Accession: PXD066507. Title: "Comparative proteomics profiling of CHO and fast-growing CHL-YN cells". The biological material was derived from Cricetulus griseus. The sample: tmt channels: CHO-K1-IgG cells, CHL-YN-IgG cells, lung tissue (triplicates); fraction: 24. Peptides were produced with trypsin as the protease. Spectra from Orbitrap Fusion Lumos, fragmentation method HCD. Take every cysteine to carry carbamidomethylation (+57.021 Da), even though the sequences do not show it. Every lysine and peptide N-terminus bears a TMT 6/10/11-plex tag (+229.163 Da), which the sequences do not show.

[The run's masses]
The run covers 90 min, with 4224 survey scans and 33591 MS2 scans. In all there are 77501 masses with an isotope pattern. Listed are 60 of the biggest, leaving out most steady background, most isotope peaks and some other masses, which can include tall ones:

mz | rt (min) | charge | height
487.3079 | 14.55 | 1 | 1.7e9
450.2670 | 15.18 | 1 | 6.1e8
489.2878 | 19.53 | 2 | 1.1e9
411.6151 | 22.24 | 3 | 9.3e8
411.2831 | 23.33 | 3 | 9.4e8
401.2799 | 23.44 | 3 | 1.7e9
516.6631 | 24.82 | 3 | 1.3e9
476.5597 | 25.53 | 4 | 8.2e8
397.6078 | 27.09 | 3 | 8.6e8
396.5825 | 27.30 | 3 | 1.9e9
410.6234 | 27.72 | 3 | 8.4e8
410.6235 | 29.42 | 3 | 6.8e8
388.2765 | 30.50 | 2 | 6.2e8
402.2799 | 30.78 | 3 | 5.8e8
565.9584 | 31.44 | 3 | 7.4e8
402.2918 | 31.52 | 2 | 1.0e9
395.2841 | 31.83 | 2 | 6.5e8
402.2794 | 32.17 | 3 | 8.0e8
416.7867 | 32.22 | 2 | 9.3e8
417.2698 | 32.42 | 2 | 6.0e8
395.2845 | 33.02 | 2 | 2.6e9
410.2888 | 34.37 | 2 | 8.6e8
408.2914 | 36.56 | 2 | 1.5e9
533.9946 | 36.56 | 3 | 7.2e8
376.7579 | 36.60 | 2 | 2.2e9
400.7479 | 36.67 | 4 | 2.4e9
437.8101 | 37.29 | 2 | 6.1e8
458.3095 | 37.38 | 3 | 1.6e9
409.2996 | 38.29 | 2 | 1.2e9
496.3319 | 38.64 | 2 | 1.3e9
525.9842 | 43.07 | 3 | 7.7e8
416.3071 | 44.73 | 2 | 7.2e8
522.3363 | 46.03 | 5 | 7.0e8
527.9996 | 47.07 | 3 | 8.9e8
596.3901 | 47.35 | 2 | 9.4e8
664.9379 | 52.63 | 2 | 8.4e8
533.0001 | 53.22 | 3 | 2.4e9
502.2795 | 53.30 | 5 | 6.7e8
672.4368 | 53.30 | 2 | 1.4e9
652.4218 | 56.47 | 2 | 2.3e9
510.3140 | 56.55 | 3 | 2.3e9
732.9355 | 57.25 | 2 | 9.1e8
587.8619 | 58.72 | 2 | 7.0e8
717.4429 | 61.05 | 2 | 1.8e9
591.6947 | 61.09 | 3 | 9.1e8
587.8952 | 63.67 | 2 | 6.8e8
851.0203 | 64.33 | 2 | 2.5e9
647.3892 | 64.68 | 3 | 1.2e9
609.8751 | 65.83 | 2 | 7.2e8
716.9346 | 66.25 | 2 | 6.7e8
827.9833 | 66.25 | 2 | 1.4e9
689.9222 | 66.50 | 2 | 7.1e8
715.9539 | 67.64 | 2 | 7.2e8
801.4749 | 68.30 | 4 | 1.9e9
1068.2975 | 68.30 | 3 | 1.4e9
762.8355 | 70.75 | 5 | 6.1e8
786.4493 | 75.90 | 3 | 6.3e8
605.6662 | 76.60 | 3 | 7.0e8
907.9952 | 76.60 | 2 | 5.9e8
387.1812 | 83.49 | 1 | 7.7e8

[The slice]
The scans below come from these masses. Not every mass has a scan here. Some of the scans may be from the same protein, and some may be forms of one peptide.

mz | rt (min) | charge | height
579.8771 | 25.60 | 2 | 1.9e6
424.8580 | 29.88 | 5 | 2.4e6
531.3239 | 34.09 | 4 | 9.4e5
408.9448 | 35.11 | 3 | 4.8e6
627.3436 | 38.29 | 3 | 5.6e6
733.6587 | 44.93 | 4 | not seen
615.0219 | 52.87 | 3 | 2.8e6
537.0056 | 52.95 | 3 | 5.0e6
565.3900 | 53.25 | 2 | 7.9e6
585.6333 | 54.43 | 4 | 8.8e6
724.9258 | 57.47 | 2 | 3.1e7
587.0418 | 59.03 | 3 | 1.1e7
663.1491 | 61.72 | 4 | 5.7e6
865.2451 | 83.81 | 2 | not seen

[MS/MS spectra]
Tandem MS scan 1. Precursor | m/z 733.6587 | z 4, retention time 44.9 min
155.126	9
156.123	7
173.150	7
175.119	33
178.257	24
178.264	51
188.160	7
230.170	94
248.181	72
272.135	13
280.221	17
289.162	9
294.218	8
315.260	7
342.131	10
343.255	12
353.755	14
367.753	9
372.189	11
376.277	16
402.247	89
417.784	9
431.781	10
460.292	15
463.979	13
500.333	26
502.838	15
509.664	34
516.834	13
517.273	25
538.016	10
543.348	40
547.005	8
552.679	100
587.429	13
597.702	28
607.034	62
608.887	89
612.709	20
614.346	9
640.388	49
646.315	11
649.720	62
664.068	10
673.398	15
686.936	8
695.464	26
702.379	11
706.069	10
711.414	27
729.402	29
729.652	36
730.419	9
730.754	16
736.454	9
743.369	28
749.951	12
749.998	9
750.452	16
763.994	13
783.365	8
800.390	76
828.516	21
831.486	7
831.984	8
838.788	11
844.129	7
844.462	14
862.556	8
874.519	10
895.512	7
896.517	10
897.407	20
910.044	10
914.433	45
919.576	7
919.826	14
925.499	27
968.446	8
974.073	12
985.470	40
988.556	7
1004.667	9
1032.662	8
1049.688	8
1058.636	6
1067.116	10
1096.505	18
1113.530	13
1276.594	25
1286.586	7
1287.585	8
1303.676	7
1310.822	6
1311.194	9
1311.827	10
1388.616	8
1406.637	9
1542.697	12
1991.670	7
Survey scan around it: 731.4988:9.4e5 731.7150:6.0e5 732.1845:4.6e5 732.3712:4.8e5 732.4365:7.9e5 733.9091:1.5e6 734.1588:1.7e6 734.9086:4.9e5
Suggested sequence: KFQGIKHEYQANGPEDLNR [99%]
Source protein: Destrin (Dstn, G3GVX2)
Ion assignments: 175.12 y1, 230.17 cleaved tag, 272.14 y2-NH3, 289.16 y2, 294.22 b1^2, 342.13 int(PED), 367.75 b2^2, 372.19 y6^2, 402.25 y3, 431.78 b3^2, 460.29 b4^2, 463.98 b6^3, 509.66 b7^3, 516.83 b5^2, 517.27 y4, 552.68 b8^3, 587.43 b1, 607.03 b9^3, 646.32 y5, 649.72 b10^3, 673.40 b11^3, 695.46 b6^2, 711.41 b12^3, 729.40 prec-NH3^4, 729.65 prec-NH3^4 13C, 730.42 b13^3, 730.75 b13^3 13C, 743.37 y6, 763.99 b7^2, 783.37 y7-NH3, 800.39 y7, 828.52 b8^2, 844.13 b16^3, 844.46 b16^3 13C, 862.56 b3, 897.41 y8-NH3, 910.04 b9^2, 914.43 y8, 919.58 b4, 968.45 y9-NH3, 974.07 b10^2, 985.47 y9, 1004.67 a5, 1032.66 b5, 1096.51 y10-NH3, 1113.53 y10, 1276.59 y11, 1388.62 y12-NH3, 1542.70 y13

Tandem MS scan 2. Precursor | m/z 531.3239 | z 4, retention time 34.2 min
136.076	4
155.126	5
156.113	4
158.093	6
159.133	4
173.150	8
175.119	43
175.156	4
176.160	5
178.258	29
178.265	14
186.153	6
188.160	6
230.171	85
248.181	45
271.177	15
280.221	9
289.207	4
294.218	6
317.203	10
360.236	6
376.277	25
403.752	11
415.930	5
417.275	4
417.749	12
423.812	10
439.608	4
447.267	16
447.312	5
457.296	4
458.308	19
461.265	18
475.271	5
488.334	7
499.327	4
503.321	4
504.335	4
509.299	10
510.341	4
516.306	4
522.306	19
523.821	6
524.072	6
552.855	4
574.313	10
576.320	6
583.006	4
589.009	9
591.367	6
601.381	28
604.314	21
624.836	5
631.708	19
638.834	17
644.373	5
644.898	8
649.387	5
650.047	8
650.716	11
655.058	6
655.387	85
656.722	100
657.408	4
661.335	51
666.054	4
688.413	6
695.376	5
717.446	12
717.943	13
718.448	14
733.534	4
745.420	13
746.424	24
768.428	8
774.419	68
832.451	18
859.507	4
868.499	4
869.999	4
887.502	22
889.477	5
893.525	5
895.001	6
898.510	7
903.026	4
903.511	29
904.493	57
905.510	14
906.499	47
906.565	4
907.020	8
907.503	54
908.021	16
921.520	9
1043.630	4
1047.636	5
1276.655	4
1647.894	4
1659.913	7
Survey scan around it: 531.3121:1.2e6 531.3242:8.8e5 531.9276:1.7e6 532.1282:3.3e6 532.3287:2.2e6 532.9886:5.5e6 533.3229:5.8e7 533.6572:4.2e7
Suggested sequence: KCSSPEEIKK [99%]
Source protein: Destrin (Dstn, G3GVX2)
Ion assignments: 230.17 cleaved tag, 294.22 b1^2, 376.28 y1, 417.75 b3^2, 423.81 y3^2, 461.27 b4^2, 488.33 y4^2, 552.86 y5^2, 574.31 b6^2, 583.01 b9^3, 601.38 y6^2, 638.83 b7^2, 644.90 y7^2, 688.41 y8^2, 695.38 b8^2, 733.53 y2, 768.43 y9^2, 893.53 a4, 903.51 b4-H2O, 904.49 b4-NH3, 921.52 b4, 1276.66 b7

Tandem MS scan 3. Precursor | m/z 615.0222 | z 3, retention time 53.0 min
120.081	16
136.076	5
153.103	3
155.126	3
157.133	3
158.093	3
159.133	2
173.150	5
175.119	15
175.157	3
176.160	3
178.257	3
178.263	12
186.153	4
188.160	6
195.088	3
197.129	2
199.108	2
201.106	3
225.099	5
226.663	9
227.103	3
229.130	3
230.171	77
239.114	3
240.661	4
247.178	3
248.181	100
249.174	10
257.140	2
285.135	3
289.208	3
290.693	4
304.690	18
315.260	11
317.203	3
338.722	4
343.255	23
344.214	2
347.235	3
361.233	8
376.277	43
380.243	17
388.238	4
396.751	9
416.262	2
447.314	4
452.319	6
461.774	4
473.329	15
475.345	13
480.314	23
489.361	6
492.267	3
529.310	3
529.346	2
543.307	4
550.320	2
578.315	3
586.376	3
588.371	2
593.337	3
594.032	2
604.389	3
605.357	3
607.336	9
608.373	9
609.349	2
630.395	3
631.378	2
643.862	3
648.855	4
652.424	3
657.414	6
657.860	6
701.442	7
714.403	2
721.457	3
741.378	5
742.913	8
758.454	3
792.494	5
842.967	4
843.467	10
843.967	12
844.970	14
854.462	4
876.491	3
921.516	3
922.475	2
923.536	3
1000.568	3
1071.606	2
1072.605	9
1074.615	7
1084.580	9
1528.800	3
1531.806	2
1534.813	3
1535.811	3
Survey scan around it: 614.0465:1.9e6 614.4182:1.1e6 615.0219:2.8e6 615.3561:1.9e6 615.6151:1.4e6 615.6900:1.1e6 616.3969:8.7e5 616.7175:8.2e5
Suggested sequence: GKDYYQTLGLAR [90%]
Source protein: DnaJ heat shock protein family (Hsp40) member B1 (Dnajb1, G3HD21)
Ion assignments: 136.08 immonium Y, 158.09 y1-NH3, 175.12 y1, 229.13 y2-NH3, 230.17 cleaved tag, 380.24 b3^2, 416.26 y4, 461.77 b4^2, 529.35 y5, 543.31 b5^2, 607.34 b6^2, 609.35 prec-NH3^3, 630.40 y6, 648.86 b7-H2O^2, 657.86 b7^2, 714.40 b8^2, 742.91 b9^2, 758.45 y7, 921.52 y8, 1084.58 y9

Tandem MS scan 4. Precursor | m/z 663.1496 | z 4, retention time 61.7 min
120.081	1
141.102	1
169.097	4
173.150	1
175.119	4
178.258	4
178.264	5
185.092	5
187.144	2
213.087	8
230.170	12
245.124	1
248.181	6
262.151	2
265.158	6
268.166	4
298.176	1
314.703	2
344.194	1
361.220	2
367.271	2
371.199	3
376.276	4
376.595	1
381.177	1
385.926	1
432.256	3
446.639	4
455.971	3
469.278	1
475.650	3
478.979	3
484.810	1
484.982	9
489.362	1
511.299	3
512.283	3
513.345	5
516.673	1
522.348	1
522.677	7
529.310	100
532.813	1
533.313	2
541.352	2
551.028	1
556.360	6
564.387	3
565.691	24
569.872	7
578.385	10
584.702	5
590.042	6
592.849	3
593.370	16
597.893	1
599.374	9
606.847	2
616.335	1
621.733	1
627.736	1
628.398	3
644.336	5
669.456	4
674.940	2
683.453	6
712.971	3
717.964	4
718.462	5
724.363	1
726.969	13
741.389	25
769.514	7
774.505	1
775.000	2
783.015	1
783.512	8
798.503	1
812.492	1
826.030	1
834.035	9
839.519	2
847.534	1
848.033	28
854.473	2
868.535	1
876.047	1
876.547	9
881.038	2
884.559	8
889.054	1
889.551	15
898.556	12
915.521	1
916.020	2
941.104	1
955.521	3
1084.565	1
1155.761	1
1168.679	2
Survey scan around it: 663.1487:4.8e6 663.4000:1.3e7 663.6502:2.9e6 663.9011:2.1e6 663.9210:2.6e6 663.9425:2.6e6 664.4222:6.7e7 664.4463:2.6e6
Suggested sequence: RLEGLKPLSLETLPDPAVSR [99%]
Source protein: Coiled-coil domain-containing protein 86 (Ccdc86, G3IE01)
Ion assignments: 141.10 int(PA-CO), 169.10 int(PA), 175.12 y1, 185.09 int(PD-CO), 213.09 int(PD), 230.17 cleaved tag, 245.12 y2-NH3, 262.15 y2, 265.16 y5^2, 268.17 int(PAV), 298.18 int(PLS), 314.70 b3^2, 344.19 y3-NH3, 361.22 y3, 371.20 y7^2, 381.18 int(PDPA), 385.93 b6^3, 432.26 y4, 455.97 b8^3, 484.98 b9^3, 511.30 y5-H2O, 512.28 y5-NH3, 522.68 b10^3, 529.31 y5, 565.69 b11^3, 569.87 b6-NH3^2, 578.39 b6^2, 599.37 b12^3, 628.40 b3, 644.34 y6, 674.94 b8-NH3^2, 683.45 b8^2, 717.96 b9-H2O^2, 718.46 b9-NH3^2, 724.36 y7-NH3, 726.97 b9^2, 741.39 y7, 774.51 b10-H2O^2, 775.00 b10-NH3^2, 783.51 b10^2, 798.50 b5, 839.52 b11-NH3^2, 848.03 b11^2, 854.47 y8, 889.55 b12-H2O^2, 898.56 b12^2, 955.52 y9, 1084.57 y10, 1155.76 b6

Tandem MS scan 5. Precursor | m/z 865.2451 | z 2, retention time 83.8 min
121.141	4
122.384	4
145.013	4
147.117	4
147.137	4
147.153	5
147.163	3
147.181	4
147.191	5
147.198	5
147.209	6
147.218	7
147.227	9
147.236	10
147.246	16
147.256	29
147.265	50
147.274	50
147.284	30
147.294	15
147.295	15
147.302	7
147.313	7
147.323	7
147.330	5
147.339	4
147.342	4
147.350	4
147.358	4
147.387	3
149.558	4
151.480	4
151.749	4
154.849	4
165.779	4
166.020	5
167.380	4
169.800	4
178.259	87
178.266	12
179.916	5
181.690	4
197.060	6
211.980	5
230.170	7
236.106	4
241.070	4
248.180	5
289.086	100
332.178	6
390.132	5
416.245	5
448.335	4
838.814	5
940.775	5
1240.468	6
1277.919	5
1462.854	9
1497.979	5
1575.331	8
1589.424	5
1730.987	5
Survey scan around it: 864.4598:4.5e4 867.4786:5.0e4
Suggested sequence: no peptide assigned

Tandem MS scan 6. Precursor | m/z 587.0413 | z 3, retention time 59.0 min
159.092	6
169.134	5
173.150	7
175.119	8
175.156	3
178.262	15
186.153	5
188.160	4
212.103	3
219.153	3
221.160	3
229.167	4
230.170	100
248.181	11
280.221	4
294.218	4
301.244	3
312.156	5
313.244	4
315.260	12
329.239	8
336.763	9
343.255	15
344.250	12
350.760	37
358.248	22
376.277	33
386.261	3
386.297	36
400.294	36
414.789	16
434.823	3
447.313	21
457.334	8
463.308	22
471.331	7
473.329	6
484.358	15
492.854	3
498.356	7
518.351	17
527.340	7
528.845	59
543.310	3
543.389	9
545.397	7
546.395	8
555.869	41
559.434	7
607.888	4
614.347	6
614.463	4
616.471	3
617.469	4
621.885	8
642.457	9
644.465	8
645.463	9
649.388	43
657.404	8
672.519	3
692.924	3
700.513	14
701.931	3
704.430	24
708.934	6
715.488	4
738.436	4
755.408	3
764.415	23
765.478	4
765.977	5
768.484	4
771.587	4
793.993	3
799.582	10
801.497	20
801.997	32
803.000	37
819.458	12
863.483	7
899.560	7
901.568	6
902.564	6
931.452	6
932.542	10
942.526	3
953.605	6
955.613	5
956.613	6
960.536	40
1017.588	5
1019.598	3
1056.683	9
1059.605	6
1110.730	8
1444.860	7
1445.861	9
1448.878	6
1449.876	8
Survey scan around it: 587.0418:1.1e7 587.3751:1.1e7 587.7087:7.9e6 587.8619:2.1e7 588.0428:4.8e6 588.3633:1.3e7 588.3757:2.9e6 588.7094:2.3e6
Suggested sequence: IKVPVDWSK [99%]
Source protein: Plastin-3 (PLS3, O88818)
Ion assignments: 159.09 immonium W, 230.17 cleaved tag, 312.16 int(PVD), 315.26 a1, 343.26 b1, 350.76 b2^2, 376.28 y1, 400.29 b3^2, 463.31 y2, 498.36 b5^2, 555.87 b6^2, 649.39 y3, 672.52 a2, 700.51 b2, 708.93 y8^2, 764.42 y4, 771.59 a3, 799.58 b3, 863.48 y5, 942.53 y6-H2O, 960.54 y6, 1059.61 y7, 1110.73 b6
Likely also present: NAQAMADALLKR (3+, m/z 587.35): 175.12 y1, 543.31 b3, 614.35 b4, 645.46 y3, 931.45 b7

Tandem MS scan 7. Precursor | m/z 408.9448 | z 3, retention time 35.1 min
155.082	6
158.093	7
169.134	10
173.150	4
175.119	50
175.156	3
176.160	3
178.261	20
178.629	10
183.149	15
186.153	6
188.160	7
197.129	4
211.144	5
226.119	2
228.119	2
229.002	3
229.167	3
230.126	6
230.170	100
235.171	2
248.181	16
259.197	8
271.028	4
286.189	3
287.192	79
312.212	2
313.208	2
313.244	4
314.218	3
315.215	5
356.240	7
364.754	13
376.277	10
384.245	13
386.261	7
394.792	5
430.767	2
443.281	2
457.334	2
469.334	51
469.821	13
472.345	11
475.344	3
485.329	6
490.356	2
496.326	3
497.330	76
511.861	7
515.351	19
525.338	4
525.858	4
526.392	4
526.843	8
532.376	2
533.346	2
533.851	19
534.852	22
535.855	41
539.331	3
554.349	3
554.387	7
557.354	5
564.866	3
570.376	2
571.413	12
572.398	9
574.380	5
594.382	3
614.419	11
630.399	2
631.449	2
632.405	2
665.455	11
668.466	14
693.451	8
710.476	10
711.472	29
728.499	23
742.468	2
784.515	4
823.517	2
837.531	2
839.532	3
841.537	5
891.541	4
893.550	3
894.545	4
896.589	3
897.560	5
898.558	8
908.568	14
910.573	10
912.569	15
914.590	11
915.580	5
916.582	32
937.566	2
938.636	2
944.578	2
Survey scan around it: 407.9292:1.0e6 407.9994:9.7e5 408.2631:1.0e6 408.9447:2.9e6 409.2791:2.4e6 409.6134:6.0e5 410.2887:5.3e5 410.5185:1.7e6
Suggested sequence: GPLPVKR [99%]
Source protein: Heterogeneous nuclear ribonucleoprotein G-like 1-like protein (Rbmx, A0A061I1F0)
Ion assignments: 158.09 y1-NH3, 169.13 int(PV-CO), 175.12 y1, 183.15 int(PL-CO), 197.13 int(PV), 211.14 int(PL), 230.17 cleaved tag, 259.20 a1, 287.19 b1, 356.24 y4-NH3^2, 364.75 y4^2, 384.25 b2, 457.33 int(VK), 469.33 a3, 469.82 y6^2, 497.33 b3, 515.35 y2-NH3, 525.86 b6^2, 532.38 y2, 554.39 int(PVK), 594.38 b4, 614.42 y3-NH3, 631.45 y3, 665.46 a5, 693.45 b5, 711.47 y4-NH3, 728.50 y4, 938.64 y6

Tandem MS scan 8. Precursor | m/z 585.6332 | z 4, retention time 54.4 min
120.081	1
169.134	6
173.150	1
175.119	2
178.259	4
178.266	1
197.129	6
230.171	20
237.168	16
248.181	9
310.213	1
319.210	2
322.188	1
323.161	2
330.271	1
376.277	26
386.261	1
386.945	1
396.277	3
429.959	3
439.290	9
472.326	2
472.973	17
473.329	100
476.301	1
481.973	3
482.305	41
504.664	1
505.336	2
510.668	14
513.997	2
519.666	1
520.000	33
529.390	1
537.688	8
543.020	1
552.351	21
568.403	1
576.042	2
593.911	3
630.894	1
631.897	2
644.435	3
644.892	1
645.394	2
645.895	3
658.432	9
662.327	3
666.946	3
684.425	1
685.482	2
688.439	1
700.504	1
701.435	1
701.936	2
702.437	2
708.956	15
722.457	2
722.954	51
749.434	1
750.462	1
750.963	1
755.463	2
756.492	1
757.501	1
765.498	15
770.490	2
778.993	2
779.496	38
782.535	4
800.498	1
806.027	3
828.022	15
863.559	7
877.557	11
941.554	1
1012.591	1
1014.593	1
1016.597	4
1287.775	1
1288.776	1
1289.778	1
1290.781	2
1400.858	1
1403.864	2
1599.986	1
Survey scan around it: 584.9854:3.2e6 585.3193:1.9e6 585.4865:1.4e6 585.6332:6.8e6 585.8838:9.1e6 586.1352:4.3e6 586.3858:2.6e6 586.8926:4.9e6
Suggested sequence: KLKEEELPVIPK [99%]
Source protein: Coiled-coil domain-containing protein 86 (Ccdc86, G3IE01)
Ion assignments: 169.13 int(PV-CO), 197.13 int(PV), 230.17 cleaved tag, 237.17 y2^2, 310.21 int(LPV), 376.28 y1, 396.28 b4^3, 439.29 b5^3, 473.33 y2, 482.31 b6^3, 520.00 b7^3, 529.39 b3^2, 552.35 b8^3, 568.40 y3-H2O, 593.91 b4^2, 658.43 b5^2, 685.48 y4, 722.95 b6^2, 770.49 b7-H2O^2, 779.50 b7^2, 782.54 y5, 828.02 b8^2, 877.56 b9^2

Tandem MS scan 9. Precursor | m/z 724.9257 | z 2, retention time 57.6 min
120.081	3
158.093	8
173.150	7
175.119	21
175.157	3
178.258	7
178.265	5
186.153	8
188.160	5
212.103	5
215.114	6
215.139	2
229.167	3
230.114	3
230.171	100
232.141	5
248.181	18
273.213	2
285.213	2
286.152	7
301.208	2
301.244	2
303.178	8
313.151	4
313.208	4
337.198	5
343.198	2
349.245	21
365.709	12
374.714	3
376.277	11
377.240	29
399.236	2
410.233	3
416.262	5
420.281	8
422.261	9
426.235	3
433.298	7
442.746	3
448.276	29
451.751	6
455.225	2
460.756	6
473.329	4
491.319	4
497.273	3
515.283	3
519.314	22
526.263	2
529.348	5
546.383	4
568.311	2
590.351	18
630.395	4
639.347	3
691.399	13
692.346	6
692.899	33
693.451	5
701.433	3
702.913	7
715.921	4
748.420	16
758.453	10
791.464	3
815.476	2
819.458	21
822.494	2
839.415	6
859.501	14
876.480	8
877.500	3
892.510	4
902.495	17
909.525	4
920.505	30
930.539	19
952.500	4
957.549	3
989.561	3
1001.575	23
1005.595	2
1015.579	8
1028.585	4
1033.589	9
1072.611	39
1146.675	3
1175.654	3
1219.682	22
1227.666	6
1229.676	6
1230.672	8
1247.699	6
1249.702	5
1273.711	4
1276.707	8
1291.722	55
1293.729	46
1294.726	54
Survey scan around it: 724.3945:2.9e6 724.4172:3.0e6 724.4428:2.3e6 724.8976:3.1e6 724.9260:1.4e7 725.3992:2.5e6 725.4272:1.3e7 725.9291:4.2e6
Suggested sequence: FAAATGATLIAGR [75%]
Ion assignments: 120.08 immonium F, 158.09 y1-NH3, 175.12 y1, 212.10 int(ATG-H2O), 215.11 y2-NH3, 215.14 int(TL), 230.11 int(ATG), 230.17 cleaved tag, 232.14 y2, 286.15 y3-NH3, 303.18 y3, 343.20 int(GATL), 349.25 a1, 377.24 b1, 399.24 y4-NH3, 416.26 y4, 420.28 a2, 448.28 b2, 491.32 a3, 519.31 b3, 529.35 y5, 590.35 b4, 630.40 y6, 691.40 b5, 701.43 y7, 715.92 prec-H2O^2, 748.42 b6, 758.45 y8, 791.46 a7, 819.46 b7, 859.50 y9, 892.51 a8, 902.50 b8-H2O, 920.51 b8, 930.54 y10, 1001.58 y11, 1005.60 a9, 1015.58 b9-H2O, 1033.59 b9, 1072.61 y12, 1146.68 b10

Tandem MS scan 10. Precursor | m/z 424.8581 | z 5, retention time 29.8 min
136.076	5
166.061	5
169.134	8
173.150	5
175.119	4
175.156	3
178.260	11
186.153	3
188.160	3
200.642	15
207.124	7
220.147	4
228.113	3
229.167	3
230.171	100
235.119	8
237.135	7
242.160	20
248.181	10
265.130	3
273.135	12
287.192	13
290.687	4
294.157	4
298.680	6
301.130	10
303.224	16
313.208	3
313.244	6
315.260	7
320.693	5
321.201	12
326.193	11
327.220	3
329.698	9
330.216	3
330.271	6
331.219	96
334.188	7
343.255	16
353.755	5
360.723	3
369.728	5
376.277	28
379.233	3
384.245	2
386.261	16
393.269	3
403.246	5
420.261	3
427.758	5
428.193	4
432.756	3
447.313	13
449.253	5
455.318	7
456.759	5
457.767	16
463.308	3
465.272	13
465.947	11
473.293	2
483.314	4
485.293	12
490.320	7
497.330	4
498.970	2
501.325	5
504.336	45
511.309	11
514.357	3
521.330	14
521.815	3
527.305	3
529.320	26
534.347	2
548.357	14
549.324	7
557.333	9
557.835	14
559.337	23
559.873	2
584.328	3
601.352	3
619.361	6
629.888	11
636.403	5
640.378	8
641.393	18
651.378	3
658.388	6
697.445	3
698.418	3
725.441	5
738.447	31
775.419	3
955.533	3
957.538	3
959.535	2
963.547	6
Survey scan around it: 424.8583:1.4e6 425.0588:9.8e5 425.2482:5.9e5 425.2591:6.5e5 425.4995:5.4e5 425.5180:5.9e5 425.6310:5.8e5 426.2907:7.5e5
Suggested sequence: TPTPVHYKPHGAK [99%]
Source protein: Large ribosomal subunit protein bL28m (Mrpl28, G3HBS6)
Ion assignments: 136.08 immonium Y, 230.17 cleaved tag, 303.22 a1, 321.20 y4^2, 331.22 b1, 334.19 int(PVH), 369.73 y5^2, 376.28 y1, 420.26 y7^3, 447.31 y2, 465.95 y8^3, 498.97 y9^3, 501.33 a3, 504.34 y3, 511.31 b3-H2O, 529.32 b3, 548.36 y6^2, 629.89 y7^2, 641.39 y4, 658.39 int(HYK), 697.45 a5, 698.42 y8^2, 725.44 b5, 738.45 y5

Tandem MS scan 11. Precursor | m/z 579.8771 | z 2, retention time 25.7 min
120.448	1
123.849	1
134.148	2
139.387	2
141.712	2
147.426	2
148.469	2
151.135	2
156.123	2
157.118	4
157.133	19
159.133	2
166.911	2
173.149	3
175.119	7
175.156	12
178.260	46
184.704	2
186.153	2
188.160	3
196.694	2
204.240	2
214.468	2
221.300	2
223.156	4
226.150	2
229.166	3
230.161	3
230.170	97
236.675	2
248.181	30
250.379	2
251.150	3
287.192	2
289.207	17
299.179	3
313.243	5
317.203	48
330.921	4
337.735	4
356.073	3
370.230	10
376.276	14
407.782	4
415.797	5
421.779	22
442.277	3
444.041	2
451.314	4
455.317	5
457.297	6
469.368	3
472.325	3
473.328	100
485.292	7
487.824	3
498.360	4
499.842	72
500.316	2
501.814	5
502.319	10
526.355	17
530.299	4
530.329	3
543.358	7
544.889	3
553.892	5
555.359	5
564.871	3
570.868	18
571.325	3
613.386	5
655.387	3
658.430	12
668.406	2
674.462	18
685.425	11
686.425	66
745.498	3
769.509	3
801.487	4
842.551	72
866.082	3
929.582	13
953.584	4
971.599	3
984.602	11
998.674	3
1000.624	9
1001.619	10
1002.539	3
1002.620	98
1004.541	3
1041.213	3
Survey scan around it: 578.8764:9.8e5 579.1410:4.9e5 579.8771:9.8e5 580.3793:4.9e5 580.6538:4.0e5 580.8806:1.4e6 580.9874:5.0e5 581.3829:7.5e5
Suggested sequence: unidentified

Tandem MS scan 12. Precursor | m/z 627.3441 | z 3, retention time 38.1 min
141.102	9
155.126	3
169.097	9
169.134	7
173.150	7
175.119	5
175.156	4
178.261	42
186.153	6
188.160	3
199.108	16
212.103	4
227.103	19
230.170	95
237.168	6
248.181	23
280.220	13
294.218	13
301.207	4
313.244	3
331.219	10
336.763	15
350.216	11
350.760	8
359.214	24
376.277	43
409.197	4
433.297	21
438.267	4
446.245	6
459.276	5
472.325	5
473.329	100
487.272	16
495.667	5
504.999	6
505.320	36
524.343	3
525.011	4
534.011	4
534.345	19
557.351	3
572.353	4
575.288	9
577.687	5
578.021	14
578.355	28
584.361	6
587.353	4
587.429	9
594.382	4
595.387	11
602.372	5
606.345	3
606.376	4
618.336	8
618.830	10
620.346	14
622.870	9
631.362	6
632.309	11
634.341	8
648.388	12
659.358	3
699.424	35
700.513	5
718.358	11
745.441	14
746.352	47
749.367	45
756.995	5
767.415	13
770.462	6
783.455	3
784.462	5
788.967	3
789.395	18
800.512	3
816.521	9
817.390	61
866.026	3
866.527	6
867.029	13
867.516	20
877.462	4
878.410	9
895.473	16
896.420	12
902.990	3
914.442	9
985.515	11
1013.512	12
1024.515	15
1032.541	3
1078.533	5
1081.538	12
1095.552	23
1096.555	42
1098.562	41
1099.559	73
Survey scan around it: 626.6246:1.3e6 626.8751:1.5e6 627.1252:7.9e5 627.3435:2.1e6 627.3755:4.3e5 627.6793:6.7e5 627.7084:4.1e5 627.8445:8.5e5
Suggested sequence: SEEGNAPVPAPEPK [99%]
Source protein: Histone-lysine N-methyltransferase (Kmt2a, A0A8C2MM69)
Ion assignments: 230.17 cleaved tag, 237.17 y2^2, 350.22 y4^2, 376.28 y1, 446.25 b2, 473.33 y2, 575.29 b3, 584.36 y3-H2O, 602.37 y3, 632.31 b4, 699.42 y4, 718.36 a5, 746.35 b5, 770.46 y5, 789.40 a6, 817.39 b6, 867.52 y6, 914.44 b7, 985.52 a8, 1013.51 b8

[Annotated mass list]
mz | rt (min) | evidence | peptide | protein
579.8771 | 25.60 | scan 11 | no label | -
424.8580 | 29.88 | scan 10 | TPTPVHYKPHGAK | Mrpl28
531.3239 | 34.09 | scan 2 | KCSSPEEIKK | Dstn
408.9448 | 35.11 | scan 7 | GPLPVKR | Rbmx
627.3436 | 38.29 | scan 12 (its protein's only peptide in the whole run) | SEEGNAPVPAPEPK | Kmt2a (rests on one peptide)
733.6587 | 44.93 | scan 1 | KFQGIKHEYQANGPEDLNR | Dstn
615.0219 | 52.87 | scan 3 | GKDYYQTLGLAR | Dnajb1
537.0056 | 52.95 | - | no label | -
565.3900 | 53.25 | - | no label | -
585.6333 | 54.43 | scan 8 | KLKEEELPVIPK | Ccdc86
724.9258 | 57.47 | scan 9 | FAAATGATLIAGR (uncertain) | -
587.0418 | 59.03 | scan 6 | IKVPVDWSK | PLS3
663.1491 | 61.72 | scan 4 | RLEGLKPLSLETLPDPAVSR | Ccdc86
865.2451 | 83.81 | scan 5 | no label | -

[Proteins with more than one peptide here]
- Scans 1 and 2: 2 peptides of Destrin (Dstn, G3GVX2). These scans cover residues 22-31 and 127-145 of its 165 residues.
- Scans 4 and 8: 2 peptides of Coiled-coil domain-containing protein 86 (Ccdc86, G3IE01). These scans cover residues 10-29 and 201-212 of its 335 residues.